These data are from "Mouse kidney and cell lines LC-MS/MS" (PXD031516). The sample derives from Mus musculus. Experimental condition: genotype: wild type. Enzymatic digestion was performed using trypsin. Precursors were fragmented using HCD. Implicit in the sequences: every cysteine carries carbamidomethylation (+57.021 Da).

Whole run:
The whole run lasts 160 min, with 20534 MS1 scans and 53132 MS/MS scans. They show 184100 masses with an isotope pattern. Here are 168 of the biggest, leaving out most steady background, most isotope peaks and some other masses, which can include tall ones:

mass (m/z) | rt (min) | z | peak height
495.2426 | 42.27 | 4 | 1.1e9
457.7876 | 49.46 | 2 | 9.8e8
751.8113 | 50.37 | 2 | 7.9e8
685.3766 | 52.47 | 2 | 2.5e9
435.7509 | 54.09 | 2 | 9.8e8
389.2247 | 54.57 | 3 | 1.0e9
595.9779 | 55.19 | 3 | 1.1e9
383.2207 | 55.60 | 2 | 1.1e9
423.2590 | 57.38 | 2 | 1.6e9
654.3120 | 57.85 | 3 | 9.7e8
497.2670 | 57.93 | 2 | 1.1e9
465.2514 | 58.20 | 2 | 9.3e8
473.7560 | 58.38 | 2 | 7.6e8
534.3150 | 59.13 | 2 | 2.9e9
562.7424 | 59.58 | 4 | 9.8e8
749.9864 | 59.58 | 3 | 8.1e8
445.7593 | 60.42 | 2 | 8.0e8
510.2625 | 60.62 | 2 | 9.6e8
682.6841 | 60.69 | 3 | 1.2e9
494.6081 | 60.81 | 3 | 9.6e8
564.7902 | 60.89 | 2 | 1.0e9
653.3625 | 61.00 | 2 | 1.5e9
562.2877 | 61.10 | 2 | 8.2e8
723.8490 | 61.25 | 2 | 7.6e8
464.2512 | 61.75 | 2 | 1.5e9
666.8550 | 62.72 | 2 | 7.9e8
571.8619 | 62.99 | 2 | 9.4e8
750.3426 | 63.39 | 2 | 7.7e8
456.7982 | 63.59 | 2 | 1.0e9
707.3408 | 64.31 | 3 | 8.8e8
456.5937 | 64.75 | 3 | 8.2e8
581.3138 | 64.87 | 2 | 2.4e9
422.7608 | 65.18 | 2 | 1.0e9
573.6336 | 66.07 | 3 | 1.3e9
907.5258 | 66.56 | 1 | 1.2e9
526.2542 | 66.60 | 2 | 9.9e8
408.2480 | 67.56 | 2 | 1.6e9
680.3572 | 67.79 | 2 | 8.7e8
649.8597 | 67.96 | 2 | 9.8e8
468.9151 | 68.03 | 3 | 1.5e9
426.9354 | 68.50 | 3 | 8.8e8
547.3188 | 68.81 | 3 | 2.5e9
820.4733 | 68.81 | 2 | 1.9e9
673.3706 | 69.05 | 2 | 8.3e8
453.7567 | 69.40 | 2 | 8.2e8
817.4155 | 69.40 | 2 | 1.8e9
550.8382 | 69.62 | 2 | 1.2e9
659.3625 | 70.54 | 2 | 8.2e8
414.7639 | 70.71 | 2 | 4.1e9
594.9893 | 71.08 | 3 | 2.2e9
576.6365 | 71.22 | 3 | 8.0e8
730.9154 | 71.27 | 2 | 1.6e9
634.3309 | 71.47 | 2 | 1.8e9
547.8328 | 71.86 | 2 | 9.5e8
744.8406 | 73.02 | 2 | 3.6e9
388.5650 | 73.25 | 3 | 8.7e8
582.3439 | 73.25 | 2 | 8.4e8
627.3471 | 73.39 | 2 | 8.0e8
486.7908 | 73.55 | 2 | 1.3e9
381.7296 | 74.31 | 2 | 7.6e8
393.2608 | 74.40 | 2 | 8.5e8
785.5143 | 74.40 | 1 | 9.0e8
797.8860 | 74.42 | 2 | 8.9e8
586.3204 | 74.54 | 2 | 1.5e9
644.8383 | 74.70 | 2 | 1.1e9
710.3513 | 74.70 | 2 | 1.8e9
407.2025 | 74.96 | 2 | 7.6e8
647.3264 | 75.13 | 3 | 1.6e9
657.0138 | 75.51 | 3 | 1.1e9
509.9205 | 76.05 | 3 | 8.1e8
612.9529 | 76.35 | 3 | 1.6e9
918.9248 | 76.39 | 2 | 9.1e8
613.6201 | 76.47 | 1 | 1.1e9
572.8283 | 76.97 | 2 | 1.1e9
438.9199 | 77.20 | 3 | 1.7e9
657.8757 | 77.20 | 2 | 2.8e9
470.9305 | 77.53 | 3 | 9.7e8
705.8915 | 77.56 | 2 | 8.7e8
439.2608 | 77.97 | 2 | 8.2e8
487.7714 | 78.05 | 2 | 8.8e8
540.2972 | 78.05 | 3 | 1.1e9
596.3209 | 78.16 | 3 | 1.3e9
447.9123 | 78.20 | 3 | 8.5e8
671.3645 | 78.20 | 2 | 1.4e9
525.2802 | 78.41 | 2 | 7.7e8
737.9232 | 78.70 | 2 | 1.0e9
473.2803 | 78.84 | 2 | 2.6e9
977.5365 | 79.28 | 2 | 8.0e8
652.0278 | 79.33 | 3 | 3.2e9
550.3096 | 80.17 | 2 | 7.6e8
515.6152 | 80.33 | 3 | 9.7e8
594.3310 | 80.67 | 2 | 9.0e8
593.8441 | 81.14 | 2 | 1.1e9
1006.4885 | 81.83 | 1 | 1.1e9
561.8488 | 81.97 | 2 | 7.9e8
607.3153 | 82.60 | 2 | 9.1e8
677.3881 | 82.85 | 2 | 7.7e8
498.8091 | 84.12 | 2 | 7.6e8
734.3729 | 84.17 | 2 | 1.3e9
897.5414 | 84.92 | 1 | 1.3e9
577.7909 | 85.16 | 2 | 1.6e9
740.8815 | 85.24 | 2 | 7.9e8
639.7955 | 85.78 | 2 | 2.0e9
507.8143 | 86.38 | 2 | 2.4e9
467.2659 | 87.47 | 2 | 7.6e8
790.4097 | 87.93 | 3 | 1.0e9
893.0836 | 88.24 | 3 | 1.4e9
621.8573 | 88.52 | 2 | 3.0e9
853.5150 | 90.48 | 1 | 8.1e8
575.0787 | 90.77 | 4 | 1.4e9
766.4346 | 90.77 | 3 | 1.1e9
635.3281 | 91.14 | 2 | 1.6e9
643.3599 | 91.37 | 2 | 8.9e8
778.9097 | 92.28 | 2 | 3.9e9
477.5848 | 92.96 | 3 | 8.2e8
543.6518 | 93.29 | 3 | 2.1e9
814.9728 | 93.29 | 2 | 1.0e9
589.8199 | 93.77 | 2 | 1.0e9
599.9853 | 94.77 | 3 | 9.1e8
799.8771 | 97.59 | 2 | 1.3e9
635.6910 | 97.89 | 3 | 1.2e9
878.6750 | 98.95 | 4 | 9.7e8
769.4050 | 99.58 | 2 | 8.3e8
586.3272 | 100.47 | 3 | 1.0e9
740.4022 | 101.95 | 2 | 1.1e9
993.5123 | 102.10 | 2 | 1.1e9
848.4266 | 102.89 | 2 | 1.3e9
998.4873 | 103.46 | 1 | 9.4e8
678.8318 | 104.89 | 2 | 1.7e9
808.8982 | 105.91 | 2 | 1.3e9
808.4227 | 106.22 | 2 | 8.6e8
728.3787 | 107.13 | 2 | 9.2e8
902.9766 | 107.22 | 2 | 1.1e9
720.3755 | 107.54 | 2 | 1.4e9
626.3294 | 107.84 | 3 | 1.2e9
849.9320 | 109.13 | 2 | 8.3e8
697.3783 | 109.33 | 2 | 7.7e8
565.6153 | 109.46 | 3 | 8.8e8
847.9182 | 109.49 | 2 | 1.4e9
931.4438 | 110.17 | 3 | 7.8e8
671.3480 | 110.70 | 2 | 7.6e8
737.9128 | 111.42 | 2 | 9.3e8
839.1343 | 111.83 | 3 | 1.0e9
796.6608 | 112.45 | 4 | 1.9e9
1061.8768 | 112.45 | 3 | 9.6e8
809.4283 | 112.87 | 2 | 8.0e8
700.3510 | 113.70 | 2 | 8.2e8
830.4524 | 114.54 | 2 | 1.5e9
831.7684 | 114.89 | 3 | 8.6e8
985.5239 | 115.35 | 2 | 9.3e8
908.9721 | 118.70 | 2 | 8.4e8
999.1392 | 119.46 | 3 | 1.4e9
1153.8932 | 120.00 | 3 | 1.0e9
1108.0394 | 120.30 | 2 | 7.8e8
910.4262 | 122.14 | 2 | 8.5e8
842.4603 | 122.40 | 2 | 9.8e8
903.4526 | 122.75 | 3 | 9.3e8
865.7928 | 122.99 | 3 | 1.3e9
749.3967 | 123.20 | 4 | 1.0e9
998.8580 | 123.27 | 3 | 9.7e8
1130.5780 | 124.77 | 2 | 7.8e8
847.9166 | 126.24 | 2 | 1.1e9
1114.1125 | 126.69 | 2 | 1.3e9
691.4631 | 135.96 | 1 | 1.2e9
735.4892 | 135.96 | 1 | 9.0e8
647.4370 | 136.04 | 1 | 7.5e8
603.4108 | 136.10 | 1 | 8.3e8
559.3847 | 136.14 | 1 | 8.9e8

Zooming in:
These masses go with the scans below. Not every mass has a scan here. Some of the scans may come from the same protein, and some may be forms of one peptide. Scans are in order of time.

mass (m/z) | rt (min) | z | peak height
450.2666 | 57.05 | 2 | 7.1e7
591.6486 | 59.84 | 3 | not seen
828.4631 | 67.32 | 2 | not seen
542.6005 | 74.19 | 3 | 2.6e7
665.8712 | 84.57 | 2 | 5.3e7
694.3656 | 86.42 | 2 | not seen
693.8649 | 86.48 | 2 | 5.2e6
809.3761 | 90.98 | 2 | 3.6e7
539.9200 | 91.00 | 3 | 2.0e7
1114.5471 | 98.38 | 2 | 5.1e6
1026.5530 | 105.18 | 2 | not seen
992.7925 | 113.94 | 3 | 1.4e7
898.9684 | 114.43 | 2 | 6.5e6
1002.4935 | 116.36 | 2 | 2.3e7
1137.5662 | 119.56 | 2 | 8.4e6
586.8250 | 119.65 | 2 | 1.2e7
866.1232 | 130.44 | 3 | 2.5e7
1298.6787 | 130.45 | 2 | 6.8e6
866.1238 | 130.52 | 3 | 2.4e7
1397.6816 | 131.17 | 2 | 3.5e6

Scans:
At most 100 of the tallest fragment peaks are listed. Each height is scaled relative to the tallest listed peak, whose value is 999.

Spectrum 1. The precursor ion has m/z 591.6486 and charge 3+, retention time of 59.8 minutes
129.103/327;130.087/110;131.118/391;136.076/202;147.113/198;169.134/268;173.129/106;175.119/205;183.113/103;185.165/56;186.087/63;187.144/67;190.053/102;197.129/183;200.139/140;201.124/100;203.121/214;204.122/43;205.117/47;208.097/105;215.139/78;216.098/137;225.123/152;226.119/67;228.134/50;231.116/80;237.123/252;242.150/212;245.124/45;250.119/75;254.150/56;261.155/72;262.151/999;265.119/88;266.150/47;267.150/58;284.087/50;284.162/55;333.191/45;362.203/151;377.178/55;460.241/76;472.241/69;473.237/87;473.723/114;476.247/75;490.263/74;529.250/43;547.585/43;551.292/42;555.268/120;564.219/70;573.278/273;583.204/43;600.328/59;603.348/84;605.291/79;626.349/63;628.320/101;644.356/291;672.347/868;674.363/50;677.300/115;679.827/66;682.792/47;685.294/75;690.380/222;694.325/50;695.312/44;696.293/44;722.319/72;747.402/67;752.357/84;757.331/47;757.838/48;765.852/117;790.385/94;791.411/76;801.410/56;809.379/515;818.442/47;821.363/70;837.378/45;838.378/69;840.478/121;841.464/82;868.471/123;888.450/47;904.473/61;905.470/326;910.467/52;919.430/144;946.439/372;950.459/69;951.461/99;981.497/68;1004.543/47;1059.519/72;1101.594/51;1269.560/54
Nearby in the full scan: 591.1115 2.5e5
Peptide: RWETVPVSQSLQTNK
Certainty: almost certain
Runners-up: none
Annotation: [(147.11, "y1"), (261.16, "y2"), (362.20, "y3"), (490.26, "y4"), (603.35, "y5"), (690.38, "y6"), (818.44, "y7"), (905.47, "y8"), (1004.54, "y9"), (1101.59, "y10"), (551.29, "y10^2"), (573.28, "b4"), (672.35, "b5"), (868.47, "b7"), (129.10, "y1-H2O"), (130.09, "y1-NH3"), (473.24, "y4-NH3"), (237.12, "y4-NH3^2"), (801.41, "y7-NH3"), (888.45, "y8-NH3"), (555.27, "b4-H2O"), (644.36, "a5"), (840.48, "a7"), (266.15, "internal PVS-H2O"), (284.16, "internal PVS")]
Likely also present: VTAYTVDVTGR (2+), giving y1 175.12, b2 201.12, y3 333.19, y7 747.40, y8 910.47, y9 981.50

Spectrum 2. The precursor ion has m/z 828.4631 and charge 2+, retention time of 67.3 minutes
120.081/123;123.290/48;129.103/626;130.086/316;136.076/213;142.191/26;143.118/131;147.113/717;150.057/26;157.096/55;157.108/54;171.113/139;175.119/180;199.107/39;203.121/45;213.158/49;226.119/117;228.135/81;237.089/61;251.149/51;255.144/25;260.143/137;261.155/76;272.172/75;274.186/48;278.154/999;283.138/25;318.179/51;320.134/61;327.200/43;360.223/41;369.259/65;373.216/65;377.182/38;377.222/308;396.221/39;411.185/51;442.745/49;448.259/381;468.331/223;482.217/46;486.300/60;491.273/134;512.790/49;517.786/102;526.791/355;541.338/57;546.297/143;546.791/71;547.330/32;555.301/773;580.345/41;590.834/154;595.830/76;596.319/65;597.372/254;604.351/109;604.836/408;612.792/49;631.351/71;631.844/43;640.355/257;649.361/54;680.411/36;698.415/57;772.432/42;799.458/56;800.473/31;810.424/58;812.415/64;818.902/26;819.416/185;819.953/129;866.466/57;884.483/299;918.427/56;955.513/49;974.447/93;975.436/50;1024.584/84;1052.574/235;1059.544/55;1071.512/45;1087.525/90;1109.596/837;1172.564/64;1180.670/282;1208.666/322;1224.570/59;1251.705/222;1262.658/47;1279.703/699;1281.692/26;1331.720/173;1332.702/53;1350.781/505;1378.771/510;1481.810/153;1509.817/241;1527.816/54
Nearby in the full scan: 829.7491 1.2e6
Peptide: RVLVETEGPAGVAVMK
Certainty: almost certain
Runners-up: none
Annotation: [(147.11, "y1"), (278.15, "y2"), (377.22, "y3"), (448.26, "y4"), (547.33, "y5"), (604.35, "y6"), (772.43, "y8"), (1059.54, "y11"), (369.26, "b3"), (468.33, "b4"), (597.37, "b5"), (698.42, "b6"), (884.48, "b8"), (442.75, "b8^2"), (491.27, "b9^2"), (1052.57, "b10"), (526.79, "b10^2"), (1109.60, "b11"), (555.30, "b11^2"), (1208.67, "b12"), (604.84, "b12^2"), (1279.70, "b13"), (640.36, "b13^2"), (1378.77, "b14"), (1509.82, "b15"), (129.10, "y1-H2O"), (130.09, "y1-NH3"), (260.14, "y2-H2O"), (1481.81, "y15-H2O"), (580.35, "b5-NH3"), (680.41, "b6-H2O"), (866.47, "b8-H2O"), (517.79, "b10-H2O^2"), (546.30, "b11-H2O^2"), (546.79, "b11-NH3^2"), (595.83, "b12-H2O^2"), (596.32, "b12-NH3^2"), (631.35, "b13-H2O^2"), (631.84, "b13-NH3^2"), (1024.58, "a10"), (1180.67, "a12"), (1251.71, "a13"), (1350.78, "a14"), (819.95, "precursor-NH3^2"), (143.12, "internal VA-CO"), (157.10, "internal GV"), (171.11, "internal VA"), (213.16, "internal VL"), (226.12, "internal GPA"), (228.14, "internal AGV"), (283.14, "internal GPAG"), (327.20, "internal GVAV")]

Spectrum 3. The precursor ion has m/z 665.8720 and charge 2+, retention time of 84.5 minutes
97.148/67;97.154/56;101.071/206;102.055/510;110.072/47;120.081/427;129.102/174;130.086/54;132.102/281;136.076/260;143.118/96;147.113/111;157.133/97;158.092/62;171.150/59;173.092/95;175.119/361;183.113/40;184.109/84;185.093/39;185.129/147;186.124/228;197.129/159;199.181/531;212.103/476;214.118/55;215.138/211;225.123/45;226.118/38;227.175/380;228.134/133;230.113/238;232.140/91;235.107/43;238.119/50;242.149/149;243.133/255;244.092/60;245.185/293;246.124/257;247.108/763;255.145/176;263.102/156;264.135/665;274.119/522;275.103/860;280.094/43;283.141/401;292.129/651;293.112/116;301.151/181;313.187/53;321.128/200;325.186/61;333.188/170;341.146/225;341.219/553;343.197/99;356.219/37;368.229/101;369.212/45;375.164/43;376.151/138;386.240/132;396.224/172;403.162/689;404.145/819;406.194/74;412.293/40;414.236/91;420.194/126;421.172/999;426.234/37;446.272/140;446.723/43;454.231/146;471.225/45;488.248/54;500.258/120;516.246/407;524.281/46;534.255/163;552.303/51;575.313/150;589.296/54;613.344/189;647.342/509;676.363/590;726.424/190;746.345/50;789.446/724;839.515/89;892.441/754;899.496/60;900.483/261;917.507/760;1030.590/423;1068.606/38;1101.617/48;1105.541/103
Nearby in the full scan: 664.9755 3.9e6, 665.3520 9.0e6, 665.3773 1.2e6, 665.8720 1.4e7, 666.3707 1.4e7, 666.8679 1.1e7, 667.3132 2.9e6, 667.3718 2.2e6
Peptide: AGTALQLTELTGR
Certainty: almost certain
Runners-up: none
Annotation: [(175.12, "y1"), (232.14, "y2"), (333.19, "y3"), (446.27, "y4"), (575.31, "y5"), (676.36, "y6"), (789.45, "y7"), (917.51, "y8"), (1030.59, "y9"), (1101.62, "y10"), (230.11, "b3"), (301.15, "b4"), (414.24, "b5"), (158.09, "y1-NH3"), (899.50, "y8-H2O"), (900.48, "y8-NH3"), (212.10, "b3-H2O"), (283.14, "b4-H2O"), (396.22, "b5-H2O"), (524.28, "b6-H2O"), (101.07, "a2"), (386.24, "a5"), (313.19, "internal ALQ"), (325.19, "internal QLT-H2O"), (343.20, "internal QLT"), (102.06, "E immonium")]

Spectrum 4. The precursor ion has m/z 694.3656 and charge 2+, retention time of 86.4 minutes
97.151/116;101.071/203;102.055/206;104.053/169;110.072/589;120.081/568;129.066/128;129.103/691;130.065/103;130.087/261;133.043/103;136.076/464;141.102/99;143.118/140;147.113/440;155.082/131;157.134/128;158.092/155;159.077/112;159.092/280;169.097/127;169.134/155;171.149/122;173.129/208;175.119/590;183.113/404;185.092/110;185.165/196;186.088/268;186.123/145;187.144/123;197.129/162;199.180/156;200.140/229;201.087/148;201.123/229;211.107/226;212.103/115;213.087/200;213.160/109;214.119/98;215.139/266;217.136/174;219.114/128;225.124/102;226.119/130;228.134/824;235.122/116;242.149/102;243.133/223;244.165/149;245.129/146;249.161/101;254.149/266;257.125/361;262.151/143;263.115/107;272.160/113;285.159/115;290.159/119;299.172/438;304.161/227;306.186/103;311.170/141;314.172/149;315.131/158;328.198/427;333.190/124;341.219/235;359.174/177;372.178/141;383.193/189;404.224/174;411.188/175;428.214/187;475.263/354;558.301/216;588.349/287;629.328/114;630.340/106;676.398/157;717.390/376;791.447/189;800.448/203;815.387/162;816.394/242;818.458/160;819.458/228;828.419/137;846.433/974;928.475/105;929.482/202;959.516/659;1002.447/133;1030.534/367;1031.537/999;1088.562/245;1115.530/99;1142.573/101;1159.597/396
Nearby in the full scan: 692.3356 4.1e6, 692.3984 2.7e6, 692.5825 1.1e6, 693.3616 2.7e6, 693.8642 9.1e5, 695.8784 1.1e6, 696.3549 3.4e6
Peptide: LNAEIEELAASAR isolated at M+1
Certainty: almost certain
Runners-up: none
Annotation: [(175.12, "y1"), (333.19, "y3"), (404.22, "y4"), (475.26, "y5"), (588.35, "y6"), (717.39, "y7"), (846.43, "y8"), (959.52, "y9"), (1088.56, "y10"), (1159.60, "y11"), (228.13, "b2"), (299.17, "b3"), (428.21, "b4"), (158.09, "y1-NH3"), (828.42, "y8-H2O"), (1142.57, "y11-NH3"), (211.11, "b2-NH3"), (411.19, "b4-NH3"), (200.14, "a2"), (314.17, "internal AEI"), (315.13, "internal NAE"), (372.18, "internal EIE"), (102.06, "E immonium")]

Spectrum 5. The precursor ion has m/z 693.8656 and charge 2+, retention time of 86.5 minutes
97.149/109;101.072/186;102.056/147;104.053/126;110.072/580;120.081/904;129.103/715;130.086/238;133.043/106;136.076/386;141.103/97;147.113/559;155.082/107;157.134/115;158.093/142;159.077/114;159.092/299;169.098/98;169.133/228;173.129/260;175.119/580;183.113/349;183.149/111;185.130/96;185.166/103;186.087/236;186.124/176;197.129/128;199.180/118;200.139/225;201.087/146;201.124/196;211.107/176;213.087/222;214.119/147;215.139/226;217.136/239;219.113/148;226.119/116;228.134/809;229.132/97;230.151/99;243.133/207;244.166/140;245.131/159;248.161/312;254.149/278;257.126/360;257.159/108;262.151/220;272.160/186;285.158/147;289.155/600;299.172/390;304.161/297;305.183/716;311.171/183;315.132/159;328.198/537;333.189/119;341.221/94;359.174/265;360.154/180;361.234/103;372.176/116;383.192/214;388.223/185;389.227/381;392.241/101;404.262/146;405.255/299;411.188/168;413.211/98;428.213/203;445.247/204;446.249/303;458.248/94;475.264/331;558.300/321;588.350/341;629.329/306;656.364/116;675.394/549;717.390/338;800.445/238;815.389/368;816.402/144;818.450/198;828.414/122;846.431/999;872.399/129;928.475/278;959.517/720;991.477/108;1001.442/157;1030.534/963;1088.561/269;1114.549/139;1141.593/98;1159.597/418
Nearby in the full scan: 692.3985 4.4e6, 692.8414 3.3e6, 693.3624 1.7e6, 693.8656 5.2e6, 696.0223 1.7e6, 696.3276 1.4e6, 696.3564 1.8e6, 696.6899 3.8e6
Peptide: LNAEIEELAASAR
Certainty: almost certain
Runners-up: none
Annotation: [(175.12, "y1"), (333.19, "y3"), (475.26, "y5"), (588.35, "y6"), (717.39, "y7"), (846.43, "y8"), (959.52, "y9"), (1088.56, "y10"), (1159.60, "y11"), (228.13, "b2"), (299.17, "b3"), (428.21, "b4"), (158.09, "y1-NH3"), (229.13, "y2-NH3"), (211.11, "b2-NH3"), (411.19, "b4-NH3"), (200.14, "a2"), (315.13, "internal NAE"), (372.18, "internal EIE"), (102.06, "E immonium")]

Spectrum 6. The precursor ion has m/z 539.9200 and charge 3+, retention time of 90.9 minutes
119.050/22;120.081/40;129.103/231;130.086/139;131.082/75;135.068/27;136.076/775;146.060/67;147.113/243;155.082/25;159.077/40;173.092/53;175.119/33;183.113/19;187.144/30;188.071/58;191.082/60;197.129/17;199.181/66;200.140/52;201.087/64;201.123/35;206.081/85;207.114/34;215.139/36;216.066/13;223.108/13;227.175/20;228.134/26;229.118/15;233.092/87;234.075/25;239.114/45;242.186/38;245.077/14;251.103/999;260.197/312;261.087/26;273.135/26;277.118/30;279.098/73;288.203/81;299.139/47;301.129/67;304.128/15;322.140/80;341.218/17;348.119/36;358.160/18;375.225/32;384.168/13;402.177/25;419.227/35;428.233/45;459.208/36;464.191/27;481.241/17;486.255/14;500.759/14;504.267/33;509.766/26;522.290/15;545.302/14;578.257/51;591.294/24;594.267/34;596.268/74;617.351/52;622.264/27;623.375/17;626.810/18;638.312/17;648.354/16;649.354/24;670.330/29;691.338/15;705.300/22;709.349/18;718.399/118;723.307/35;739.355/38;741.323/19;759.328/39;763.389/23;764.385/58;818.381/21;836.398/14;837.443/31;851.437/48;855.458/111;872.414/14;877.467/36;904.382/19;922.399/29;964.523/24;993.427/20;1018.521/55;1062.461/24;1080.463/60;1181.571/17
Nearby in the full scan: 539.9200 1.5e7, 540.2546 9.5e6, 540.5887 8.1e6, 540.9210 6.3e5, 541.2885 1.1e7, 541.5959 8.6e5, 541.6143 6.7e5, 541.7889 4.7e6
Peptide: DYSAYYHTIEDLK
Certainty: almost certain
Runners-up: none
Annotation: [(147.11, "y1"), (260.20, "y2"), (375.23, "y3"), (504.27, "y4"), (617.35, "y5"), (718.40, "y6"), (855.46, "y7"), (428.23, "y7^2"), (1018.52, "y8"), (509.77, "y8^2"), (591.29, "y9^2"), (626.81, "y10^2"), (670.33, "y11^2"), (279.10, "b2"), (622.26, "b10^2"), (129.10, "y1-H2O"), (130.09, "y1-NH3"), (242.19, "y2-H2O"), (486.26, "y4-H2O"), (837.44, "y7-H2O"), (419.23, "y7-H2O^2"), (500.76, "y8-H2O^2"), (261.09, "b2-H2O"), (348.12, "b3-H2O"), (251.10, "a2"), (131.08, "internal SA-CO"), (159.08, "internal SA"), (187.14, "internal TI-CO"), (197.13, "internal TI-H2O"), (201.12, "internal DL-CO"), (215.14, "internal TI"), (229.12, "internal DL"), (239.11, "internal HT"), (245.08, "internal ED"), (273.14, "internal YH-CO"), (301.13, "internal YH"), (304.13, "internal YSA-H2O"), (322.14, "internal YSA"), (358.16, "internal IED"), (384.17, "internal YHT-H2O"), (402.18, "internal YHT"), (459.21, "internal TIED"), (464.19, "internal YYH"), (481.24, "internal HTIE"), (136.08, "Y immonium")]

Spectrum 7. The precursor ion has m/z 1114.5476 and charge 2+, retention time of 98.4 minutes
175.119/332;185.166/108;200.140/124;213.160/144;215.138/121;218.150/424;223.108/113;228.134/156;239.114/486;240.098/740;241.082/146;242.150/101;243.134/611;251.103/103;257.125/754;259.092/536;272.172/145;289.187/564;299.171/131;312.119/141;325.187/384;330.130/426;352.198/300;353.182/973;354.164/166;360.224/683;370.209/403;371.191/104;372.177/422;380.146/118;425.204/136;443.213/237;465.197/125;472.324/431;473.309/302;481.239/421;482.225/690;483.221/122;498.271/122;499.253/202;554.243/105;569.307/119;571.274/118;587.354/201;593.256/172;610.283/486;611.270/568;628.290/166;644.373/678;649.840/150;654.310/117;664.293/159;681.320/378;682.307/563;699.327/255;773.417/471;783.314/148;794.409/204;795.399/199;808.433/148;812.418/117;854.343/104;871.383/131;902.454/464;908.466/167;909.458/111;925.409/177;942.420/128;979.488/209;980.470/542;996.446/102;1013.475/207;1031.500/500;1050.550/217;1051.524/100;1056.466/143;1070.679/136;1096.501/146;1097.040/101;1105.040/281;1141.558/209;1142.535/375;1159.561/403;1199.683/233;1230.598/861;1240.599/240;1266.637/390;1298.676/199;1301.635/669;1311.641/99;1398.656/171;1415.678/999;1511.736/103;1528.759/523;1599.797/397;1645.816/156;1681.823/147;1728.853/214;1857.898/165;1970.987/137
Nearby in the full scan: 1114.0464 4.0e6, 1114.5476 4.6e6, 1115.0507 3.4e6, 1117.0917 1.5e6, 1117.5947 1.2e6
Peptide: QQLEEALNAAQEEEGNLAAAK isolated at M+1
Certainty: almost certain
Runners-up: none
Annotation: [(218.15, "y2"), (289.19, "y3"), (360.22, "y4"), (473.31, "y5"), (587.35, "y6"), (644.37, "y7"), (773.42, "y8"), (902.45, "y9"), (1031.50, "y10"), (1159.56, "y11"), (1230.60, "y12"), (1301.64, "y13"), (1415.68, "y14"), (1528.76, "y15"), (1599.80, "y16"), (1728.85, "y17"), (1857.90, "y18"), (1970.99, "y19"), (257.13, "b2"), (370.21, "b3"), (499.25, "b4"), (628.29, "b5"), (699.33, "b6"), (812.42, "b7"), (200.14, "y2-H2O"), (1141.56, "y11-H2O"), (1142.54, "y11-NH3"), (571.27, "y11-H2O^2"), (1398.66, "y14-NH3"), (1511.74, "y15-NH3"), (239.11, "b2-H2O"), (240.10, "b2-NH3"), (352.20, "b3-H2O"), (353.18, "b3-NH3"), (481.24, "b4-H2O"), (482.23, "b4-NH3"), (610.28, "b5-H2O"), (611.27, "b5-NH3"), (681.32, "b6-H2O"), (682.31, "b6-NH3"), (794.41, "b7-H2O"), (979.49, "b9-H2O"), (980.47, "b9-NH3"), (1105.04, "precursor-H2O^2"), (215.14, "internal LE-CO"), (228.13, "internal LN"), (241.08, "internal EE-H2O"), (242.15, "internal QL"), (243.13, "internal LE"), (259.09, "internal EE"), (299.17, "internal ALN"), (312.12, "internal EEA-H2O"), (330.13, "internal EEA"), (354.16, "internal LEE-H2O"), (371.19, "internal QLE"), (372.18, "internal LEE"), (443.21, "internal LEEA")]

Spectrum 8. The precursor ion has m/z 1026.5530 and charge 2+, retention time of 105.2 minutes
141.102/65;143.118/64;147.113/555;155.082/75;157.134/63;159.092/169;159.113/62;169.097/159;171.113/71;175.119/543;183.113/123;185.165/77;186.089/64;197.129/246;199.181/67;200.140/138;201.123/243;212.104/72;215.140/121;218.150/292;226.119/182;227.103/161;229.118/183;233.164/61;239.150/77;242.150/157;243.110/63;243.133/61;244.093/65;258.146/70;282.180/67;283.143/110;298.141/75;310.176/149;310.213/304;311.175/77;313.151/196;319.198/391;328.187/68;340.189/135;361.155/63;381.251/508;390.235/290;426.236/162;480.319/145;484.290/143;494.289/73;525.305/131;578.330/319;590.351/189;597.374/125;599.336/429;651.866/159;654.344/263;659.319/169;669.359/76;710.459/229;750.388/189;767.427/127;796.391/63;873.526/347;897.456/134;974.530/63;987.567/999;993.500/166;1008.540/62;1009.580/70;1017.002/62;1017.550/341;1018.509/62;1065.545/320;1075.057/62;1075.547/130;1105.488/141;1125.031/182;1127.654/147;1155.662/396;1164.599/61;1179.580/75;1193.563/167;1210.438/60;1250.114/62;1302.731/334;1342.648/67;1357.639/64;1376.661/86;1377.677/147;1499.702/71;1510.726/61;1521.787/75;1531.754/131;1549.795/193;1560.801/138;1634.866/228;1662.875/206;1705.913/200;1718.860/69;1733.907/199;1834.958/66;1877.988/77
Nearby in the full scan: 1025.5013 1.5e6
Peptide: VRVELLYNPAFCSLATAK
Certainty: almost certain
Runners-up: none
Annotation: [(147.11, "y1"), (218.15, "y2"), (319.20, "y3"), (390.24, "y4"), (590.35, "y6"), (750.39, "y7"), (897.46, "y8"), (1065.55, "y10"), (1179.58, "y11"), (1342.65, "y12"), (484.29, "b4"), (597.37, "b5"), (710.46, "b6"), (873.53, "b7"), (987.57, "b8"), (1155.66, "b10"), (578.33, "b10^2"), (1302.73, "b11"), (651.87, "b11^2"), (1549.80, "b13"), (1662.88, "b14"), (1733.91, "b15"), (1834.96, "b16"), (200.14, "y2-H2O"), (201.12, "y2-NH3"), (239.15, "b2-NH3"), (1127.65, "a10"), (1521.79, "a13"), (1705.91, "a15"), (1017.55, "precursor-H2O^2"), (141.10, "internal PA-CO"), (169.10, "internal PA"), (212.10, "internal NP"), (215.14, "internal EL-CO"), (229.12, "internal VE"), (243.13, "internal EL"), (283.14, "internal NPA"), (361.16, "internal CSL")]

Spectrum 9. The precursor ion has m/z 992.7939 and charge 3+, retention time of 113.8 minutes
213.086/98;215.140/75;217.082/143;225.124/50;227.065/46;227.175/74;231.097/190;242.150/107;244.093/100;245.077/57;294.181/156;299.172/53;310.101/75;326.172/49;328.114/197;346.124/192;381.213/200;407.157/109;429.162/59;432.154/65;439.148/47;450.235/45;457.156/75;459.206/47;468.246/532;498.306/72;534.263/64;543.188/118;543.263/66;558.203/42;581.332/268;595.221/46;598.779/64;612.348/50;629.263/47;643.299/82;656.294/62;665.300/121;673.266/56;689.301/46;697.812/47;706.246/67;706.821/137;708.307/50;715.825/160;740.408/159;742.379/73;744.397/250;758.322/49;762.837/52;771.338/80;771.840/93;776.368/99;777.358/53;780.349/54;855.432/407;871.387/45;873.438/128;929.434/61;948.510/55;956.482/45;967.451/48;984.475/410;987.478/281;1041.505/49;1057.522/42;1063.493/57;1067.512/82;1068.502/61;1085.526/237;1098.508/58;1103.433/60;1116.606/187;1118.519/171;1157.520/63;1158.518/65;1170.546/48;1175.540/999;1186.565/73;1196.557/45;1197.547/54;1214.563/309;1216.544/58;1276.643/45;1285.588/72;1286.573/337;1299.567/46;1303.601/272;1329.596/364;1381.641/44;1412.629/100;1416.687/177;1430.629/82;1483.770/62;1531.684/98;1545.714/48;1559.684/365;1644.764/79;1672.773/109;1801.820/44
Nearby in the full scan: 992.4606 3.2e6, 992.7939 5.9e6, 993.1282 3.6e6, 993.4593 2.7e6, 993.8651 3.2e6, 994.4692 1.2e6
Peptide: LLDRNQDETEDTELQGMNEYLSSFK isolated at M+1
Certainty: highly likely
Runners-up: none
Annotation: [(294.18, "y2"), (381.21, "y3"), (468.25, "y4"), (581.33, "y5"), (744.40, "y6"), (873.44, "y7"), (987.48, "y8"), (1118.52, "y9"), (1175.54, "y10"), (1303.60, "y11"), (1416.69, "y12"), (1545.71, "y13"), (227.18, "b2"), (498.31, "b4"), (612.35, "b5"), (740.41, "b6"), (855.43, "b7"), (984.48, "b8"), (1085.53, "b9"), (543.26, "b9^2"), (1214.56, "b10"), (1329.60, "b11"), (665.30, "b11^2"), (1430.63, "b12"), (715.83, "b12^2"), (1559.68, "b13"), (780.35, "b13^2"), (1672.77, "b14"), (929.43, "b16^2"), (450.24, "y4-H2O"), (1157.52, "y10-H2O"), (1158.52, "y10-NH3"), (1285.59, "y11-H2O"), (1286.57, "y11-NH3"), (643.30, "y11-H2O^2"), (967.45, "b8-NH3"), (1067.51, "b9-H2O"), (1068.50, "b9-NH3"), (534.26, "b9-H2O^2"), (1196.56, "b10-H2O"), (1197.55, "b10-NH3"), (598.78, "b10-H2O^2"), (656.29, "b11-H2O^2"), (1412.63, "b12-H2O"), (706.82, "b12-H2O^2"), (771.34, "b13-H2O^2"), (771.84, "b13-NH3^2"), (956.48, "a8"), (1057.52, "a9"), (1186.57, "a10"), (1531.68, "a13"), (1644.76, "a14"), (213.09, "internal ET-H2O"), (217.08, "internal DT"), (227.07, "internal DE-H2O"), (231.10, "internal ET"), (242.15, "internal LQ"), (244.09, "internal QD"), (245.08, "internal DE"), (299.17, "internal LQG"), (328.11, "internal DET-H2O"), (346.12, "internal DET"), (407.16, "internal NEY"), (432.15, "internal GMNE"), (459.21, "internal DTEL")]

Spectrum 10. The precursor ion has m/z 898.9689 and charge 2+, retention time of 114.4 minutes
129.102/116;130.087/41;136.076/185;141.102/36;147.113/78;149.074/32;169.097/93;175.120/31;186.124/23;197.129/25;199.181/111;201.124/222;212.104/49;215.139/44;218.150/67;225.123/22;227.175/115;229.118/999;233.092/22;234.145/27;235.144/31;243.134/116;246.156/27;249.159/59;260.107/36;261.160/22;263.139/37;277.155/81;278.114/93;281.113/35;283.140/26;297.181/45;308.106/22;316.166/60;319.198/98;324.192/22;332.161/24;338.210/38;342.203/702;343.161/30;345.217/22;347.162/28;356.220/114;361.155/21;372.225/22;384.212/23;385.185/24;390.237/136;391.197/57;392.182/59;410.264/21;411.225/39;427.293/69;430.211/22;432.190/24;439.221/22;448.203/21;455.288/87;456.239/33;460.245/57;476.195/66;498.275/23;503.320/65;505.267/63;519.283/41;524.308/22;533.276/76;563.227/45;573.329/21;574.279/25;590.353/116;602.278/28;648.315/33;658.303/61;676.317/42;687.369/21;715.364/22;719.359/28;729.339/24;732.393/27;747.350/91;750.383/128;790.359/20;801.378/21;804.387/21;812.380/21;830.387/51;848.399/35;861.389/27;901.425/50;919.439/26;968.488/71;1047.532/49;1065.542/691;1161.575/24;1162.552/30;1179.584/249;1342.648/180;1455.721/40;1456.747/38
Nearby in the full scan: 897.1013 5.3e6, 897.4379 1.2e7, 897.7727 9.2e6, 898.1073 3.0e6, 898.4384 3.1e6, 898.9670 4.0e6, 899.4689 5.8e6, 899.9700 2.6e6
Compared with scan 8, this peptide measures about 255.17 Da lighter. Recurring here: that scan's y2, y3, y4, y6, y7, y10, y11 and y12. Shifted by that mass: scan 8's b4 to 229.12 (b2 here), b5 to 342.20 (b3 here), b6 to 455.29 (b4 here), b8 to 732.39 (b6 here).
Peptide: VELLYNPAFCSLATAK
Certainty: almost certain
Runners-up: none
Annotation: [(147.11, "y1"), (218.15, "y2"), (319.20, "y3"), (390.24, "y4"), (503.32, "y5"), (590.35, "y6"), (750.38, "y7"), (968.49, "y9"), (1065.54, "y10"), (533.28, "y10^2"), (1179.58, "y11"), (1342.65, "y12"), (1455.72, "y13"), (229.12, "b2"), (342.20, "b3"), (455.29, "b4"), (732.39, "b6"), (129.10, "y1-H2O"), (130.09, "y1-NH3"), (372.23, "y4-H2O"), (573.33, "y6-NH3"), (1161.58, "y11-H2O"), (1162.55, "y11-NH3"), (719.36, "y13-H2O^2"), (324.19, "b3-H2O"), (715.36, "b6-NH3"), (201.12, "a2"), (427.29, "a4"), (141.10, "internal PA-CO"), (169.10, "internal PA"), (199.18, "internal LL-CO"), (212.10, "internal NP"), (215.14, "internal EL-CO"), (225.12, "internal EL-H2O"), (227.18, "internal LL"), (243.13, "internal EL"), (249.16, "internal LY-CO"), (277.16, "internal LY"), (278.11, "internal YN"), (283.14, "internal NPA"), (308.11, "internal FC"), (316.17, "internal PAF"), (338.21, "internal ELL-H2O"), (356.22, "internal ELL"), (361.16, "internal CSL"), (391.20, "internal LYN"), (430.21, "internal NPAF"), (432.19, "internal CSLA"), (476.20, "internal PAFC"), (519.28, "internal ELLY"), (563.23, "internal PAFCS"), (676.32, "internal PAFCSL"), (136.08, "Y immonium")]

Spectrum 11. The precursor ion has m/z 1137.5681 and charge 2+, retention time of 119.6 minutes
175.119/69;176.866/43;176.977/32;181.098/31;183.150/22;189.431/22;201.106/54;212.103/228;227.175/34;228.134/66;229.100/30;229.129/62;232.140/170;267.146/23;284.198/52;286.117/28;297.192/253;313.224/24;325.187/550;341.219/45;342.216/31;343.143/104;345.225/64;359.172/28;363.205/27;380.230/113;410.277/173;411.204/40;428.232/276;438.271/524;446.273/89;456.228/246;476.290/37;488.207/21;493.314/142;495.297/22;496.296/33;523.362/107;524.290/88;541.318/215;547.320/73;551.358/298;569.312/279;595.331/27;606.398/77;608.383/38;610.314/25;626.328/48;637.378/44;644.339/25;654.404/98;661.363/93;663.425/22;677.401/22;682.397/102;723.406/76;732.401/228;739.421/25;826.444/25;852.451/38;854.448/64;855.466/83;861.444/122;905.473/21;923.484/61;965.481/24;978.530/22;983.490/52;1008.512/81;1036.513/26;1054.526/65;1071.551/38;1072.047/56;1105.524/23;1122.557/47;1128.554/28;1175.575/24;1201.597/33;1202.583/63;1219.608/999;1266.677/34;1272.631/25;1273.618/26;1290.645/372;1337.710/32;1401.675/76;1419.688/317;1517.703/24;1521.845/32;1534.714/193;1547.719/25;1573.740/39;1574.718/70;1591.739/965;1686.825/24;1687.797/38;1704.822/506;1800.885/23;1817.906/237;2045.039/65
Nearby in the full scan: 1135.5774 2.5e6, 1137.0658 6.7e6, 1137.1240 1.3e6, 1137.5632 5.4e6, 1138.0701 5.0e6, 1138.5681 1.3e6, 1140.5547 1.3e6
Peptide: MPGGLLLGDEAPNFEANTTIGR isolated at M+1
Certainty: almost certain
Runners-up: none
Annotation: [(175.12, "y1"), (232.14, "y2"), (345.23, "y3"), (446.27, "y4"), (547.32, "y5"), (661.36, "y6"), (732.40, "y7"), (861.44, "y8"), (1008.51, "y9"), (1122.56, "y10"), (1219.61, "y11"), (610.31, "y11^2"), (1290.65, "y12"), (1419.69, "y13"), (1534.71, "y14"), (1591.74, "y15"), (1704.82, "y16"), (1817.91, "y17"), (2045.04, "y20"), (1071.55, "y21^2"), (229.10, "b2"), (343.14, "b4"), (456.23, "b5"), (569.31, "b6"), (682.40, "b7"), (739.42, "b8"), (854.45, "b9"), (983.49, "b10"), (1054.53, "b11"), (644.34, "y6-NH3"), (1105.52, "y10-NH3"), (1201.60, "y11-H2O"), (1202.58, "y11-NH3"), (1272.63, "y12-H2O"), (1273.62, "y12-NH3"), (1401.68, "y13-H2O"), (1573.74, "y15-H2O"), (1574.72, "y15-NH3"), (1686.83, "y16-H2O"), (1687.80, "y16-NH3"), (1800.89, "y17-NH3"), (965.48, "b10-H2O"), (1036.51, "b11-H2O"), (201.11, "a2"), (428.23, "a5"), (541.32, "a6"), (654.40, "a7"), (1128.55, "precursor-NH3^2"), (212.10, "internal PN"), (227.18, "internal LL"), (228.13, "internal GGL"), (284.20, "internal GLL"), (325.19, "internal PGGL"), (341.22, "internal GGLL"), (359.17, "internal PNF"), (438.27, "internal PGGLL"), (551.36, "internal PGGLLL"), (1072.05, "y21^2 13C")]

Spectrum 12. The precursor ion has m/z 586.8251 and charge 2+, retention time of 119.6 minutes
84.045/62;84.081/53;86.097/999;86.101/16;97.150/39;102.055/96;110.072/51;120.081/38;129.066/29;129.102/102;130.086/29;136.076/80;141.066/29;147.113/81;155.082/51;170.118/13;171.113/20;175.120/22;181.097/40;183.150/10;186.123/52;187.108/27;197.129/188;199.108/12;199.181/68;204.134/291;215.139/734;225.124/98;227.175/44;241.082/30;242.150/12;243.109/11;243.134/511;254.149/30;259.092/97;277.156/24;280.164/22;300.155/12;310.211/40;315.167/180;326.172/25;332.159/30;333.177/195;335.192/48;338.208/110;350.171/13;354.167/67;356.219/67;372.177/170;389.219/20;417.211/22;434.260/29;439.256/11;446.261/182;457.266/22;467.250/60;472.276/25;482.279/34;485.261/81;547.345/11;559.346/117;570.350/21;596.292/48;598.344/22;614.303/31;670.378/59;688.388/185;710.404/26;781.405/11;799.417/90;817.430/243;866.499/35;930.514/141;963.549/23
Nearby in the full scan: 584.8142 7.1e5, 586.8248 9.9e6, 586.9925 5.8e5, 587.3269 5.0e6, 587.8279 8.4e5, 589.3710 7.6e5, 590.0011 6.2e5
Peptide: ELLEELLEGK
Certainty: almost certain
Runners-up: none
Annotation: [(147.11, "y1"), (204.13, "y2"), (333.18, "y3"), (446.26, "y4"), (559.35, "y5"), (688.39, "y6"), (817.43, "y7"), (930.51, "y8"), (243.13, "b2"), (356.22, "b3"), (485.26, "b4"), (614.30, "b5"), (129.10, "y1-H2O"), (130.09, "y1-NH3"), (186.12, "y2-H2O"), (187.11, "y2-NH3"), (315.17, "y3-H2O"), (670.38, "y6-H2O"), (799.42, "y7-H2O"), (225.12, "b2-H2O"), (338.21, "b3-H2O"), (467.25, "b4-H2O"), (596.29, "b5-H2O"), (102.06, "a1"), (215.14, "a2"), (457.27, "a4"), (199.18, "internal LL-CO"), (227.18, "internal LL"), (241.08, "internal EE-H2O"), (259.09, "internal EE"), (300.16, "internal LEG"), (354.17, "internal LEE-H2O"), (372.18, "internal LEE"), (84.05, "E-H2O immonium"), (84.08, "K-NH3 immonium"), (86.10, "L/I immonium")]

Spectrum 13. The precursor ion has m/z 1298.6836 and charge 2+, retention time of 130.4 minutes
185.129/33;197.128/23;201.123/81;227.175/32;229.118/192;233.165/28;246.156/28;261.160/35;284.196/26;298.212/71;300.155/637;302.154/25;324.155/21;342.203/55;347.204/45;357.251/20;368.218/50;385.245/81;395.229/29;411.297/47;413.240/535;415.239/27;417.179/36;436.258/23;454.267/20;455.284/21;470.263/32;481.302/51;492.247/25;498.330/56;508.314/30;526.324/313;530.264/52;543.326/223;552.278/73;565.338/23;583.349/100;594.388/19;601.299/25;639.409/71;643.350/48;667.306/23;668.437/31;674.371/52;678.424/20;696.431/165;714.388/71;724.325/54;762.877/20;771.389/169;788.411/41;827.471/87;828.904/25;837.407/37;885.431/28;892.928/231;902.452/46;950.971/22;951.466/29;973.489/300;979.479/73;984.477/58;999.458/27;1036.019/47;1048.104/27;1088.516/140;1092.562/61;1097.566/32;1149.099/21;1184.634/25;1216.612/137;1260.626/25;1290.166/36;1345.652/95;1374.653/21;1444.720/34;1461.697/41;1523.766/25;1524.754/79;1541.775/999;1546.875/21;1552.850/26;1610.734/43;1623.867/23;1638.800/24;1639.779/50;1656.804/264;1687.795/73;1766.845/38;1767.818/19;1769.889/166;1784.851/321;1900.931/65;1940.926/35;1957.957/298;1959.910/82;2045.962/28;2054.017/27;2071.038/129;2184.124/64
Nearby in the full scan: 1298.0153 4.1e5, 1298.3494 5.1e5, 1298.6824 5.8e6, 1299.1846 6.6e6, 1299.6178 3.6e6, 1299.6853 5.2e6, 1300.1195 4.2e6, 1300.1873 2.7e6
Peptide: DLAILLGMLDPVEKDANNMPVTAR
Certainty: almost certain
Runners-up: none
Annotation: [(246.16, "y2"), (347.20, "y3"), (543.33, "y5"), (674.37, "y6"), (788.41, "y7"), (902.45, "y8"), (973.49, "y9"), (1088.52, "y10"), (1216.61, "y11"), (1345.65, "y12"), (1444.72, "y13"), (1541.78, "y14"), (771.39, "y14^2"), (1656.80, "y15"), (828.90, "y15^2"), (1769.89, "y16"), (1900.93, "y17"), (950.97, "y17^2"), (1957.96, "y18"), (979.48, "y18^2"), (2071.04, "y19"), (1036.02, "y19^2"), (2184.12, "y20"), (1092.56, "y20^2"), (1149.10, "y21^2"), (1184.63, "y22^2"), (229.12, "b2"), (300.16, "b3"), (413.24, "b4"), (526.32, "b5"), (639.41, "b6"), (696.43, "b7"), (827.47, "b8"), (1623.87, "b15"), (2054.02, "b19"), (1523.77, "y14-H2O"), (1524.75, "y14-NH3"), (762.88, "y14-NH3^2"), (1638.80, "y15-H2O"), (1639.78, "y15-NH3"), (1940.93, "y18-NH3"), (395.23, "b4-H2O"), (508.31, "b5-H2O"), (678.42, "b7-H2O"), (201.12, "a2"), (385.25, "a4"), (498.33, "a5"), (668.44, "a7"), (1290.17, "precursor-NH3^2"), (185.13, "internal LA"), (197.13, "internal PV"), (227.18, "internal IL"), (284.20, "internal LLG"), (298.21, "internal LAI"), (302.15, "internal LGM"), (411.30, "internal LAIL"), (415.24, "internal LLGM"), (417.18, "internal GMLD"), (454.27, "internal PVEK"), (951.47, "y17^2 13C")]

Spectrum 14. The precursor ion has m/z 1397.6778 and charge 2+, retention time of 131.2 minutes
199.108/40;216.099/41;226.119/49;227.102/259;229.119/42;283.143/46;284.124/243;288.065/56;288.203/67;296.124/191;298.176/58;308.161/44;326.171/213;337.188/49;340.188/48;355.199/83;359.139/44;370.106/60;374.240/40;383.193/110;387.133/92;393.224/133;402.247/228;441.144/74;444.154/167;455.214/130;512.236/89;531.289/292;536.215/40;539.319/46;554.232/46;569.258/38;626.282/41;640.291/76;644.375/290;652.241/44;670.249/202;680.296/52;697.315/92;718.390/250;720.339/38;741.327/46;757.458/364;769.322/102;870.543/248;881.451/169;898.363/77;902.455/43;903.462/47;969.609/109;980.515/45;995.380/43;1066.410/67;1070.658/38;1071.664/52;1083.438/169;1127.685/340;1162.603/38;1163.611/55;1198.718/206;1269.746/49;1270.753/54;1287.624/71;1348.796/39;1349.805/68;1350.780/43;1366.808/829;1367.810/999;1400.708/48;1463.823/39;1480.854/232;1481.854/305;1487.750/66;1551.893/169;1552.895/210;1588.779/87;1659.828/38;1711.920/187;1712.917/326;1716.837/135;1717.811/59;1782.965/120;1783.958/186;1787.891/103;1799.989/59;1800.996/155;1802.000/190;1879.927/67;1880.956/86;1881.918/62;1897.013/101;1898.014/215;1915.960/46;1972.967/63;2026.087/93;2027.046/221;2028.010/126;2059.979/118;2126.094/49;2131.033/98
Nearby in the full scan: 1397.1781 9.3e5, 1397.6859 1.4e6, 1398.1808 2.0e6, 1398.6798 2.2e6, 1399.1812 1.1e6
Peptide: NNECCMAIPLSQIVFIEEQAAGIGK isolated at M+2
Certainty: less likely
Runners-up: none
Annotation: [(374.24, "y4"), (644.38, "y7"), (902.46, "y9"), (1162.60, "y11"), (1799.99, "y17"), (1782.97, "y17-NH3"), (903.46, "y9 13C"), (1163.61, "y11 13C"), (1783.96, "y17-NH3 13C"), (1801.00, "y17 13C"), (1802.00, "y17 13C2")]

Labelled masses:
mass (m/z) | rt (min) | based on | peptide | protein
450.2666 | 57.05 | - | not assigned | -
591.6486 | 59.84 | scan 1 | RWETVPVSQSLQTNK | Vps36
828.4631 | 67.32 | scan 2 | RVLVETEGPAGVAVMK | Eci1
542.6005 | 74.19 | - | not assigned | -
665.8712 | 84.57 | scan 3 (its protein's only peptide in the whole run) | AGTALQLTELTGR | Tmem252 (rests on one peptide)
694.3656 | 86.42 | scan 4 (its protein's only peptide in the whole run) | LNAEIEELAASAR isolated at M+1 | Prelid3b (rests on one peptide)
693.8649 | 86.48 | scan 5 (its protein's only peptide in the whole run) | LNAEIEELAASAR | Prelid3b (rests on one peptide)
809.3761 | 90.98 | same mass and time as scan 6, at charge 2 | DYSAYYHTIEDLK | Krt17 (or a close relative), a contaminant
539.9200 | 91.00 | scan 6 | DYSAYYHTIEDLK | Krt17 (or a close relative), a contaminant
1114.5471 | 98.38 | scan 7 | QQLEEALNAAQEEEGNLAAAK isolated at M+1 | Cgn
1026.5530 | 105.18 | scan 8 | VRVELLYNPAFCSLATAK | C3 of Bos taurus, a contaminant
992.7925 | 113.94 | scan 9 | LLDRNQDETEDTELQGMNEYLSSFK isolated at M+1 | -
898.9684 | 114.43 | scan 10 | VELLYNPAFCSLATAK | C3 of Bos taurus, a contaminant
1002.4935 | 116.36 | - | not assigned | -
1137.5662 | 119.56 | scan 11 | MPGGLLLGDEAPNFEANTTIGR isolated at M+1 | Prdx6
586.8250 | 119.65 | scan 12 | ELLEELLEGK | Cgn
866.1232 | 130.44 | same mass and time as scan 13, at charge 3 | DLAILLGMLDPVEKDANNMPVTAR | a variant or close relative of Prdx6
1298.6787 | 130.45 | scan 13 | DLAILLGMLDPVEKDANNMPVTAR | a variant or close relative of Prdx6
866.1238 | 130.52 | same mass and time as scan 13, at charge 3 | DLAILLGMLDPVEKDANNMPVTAR | a variant or close relative of Prdx6
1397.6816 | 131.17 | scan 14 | NNECCMAIPLSQIVFIEEQAAGIGK isolated at M+2 (only a guess) | Vps36, if the peptide is right

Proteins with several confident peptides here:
- Scans 7 and 12: 2 peptides of Cingulin (Cgn, P59242). These scans cover residues 462-471 and 763-783 of its 1191 residues.
- Scans 8 and 10: 2 peptides of Complement C3 (C3, Q2UVX4, Bos taurus), a common contaminant. These scans cover residues 861-878 of its 1661 residues.
- Scans 11 and 13: 2 peptides of Peroxiredoxin-6 (Prdx6, O08709) or of its close relatives.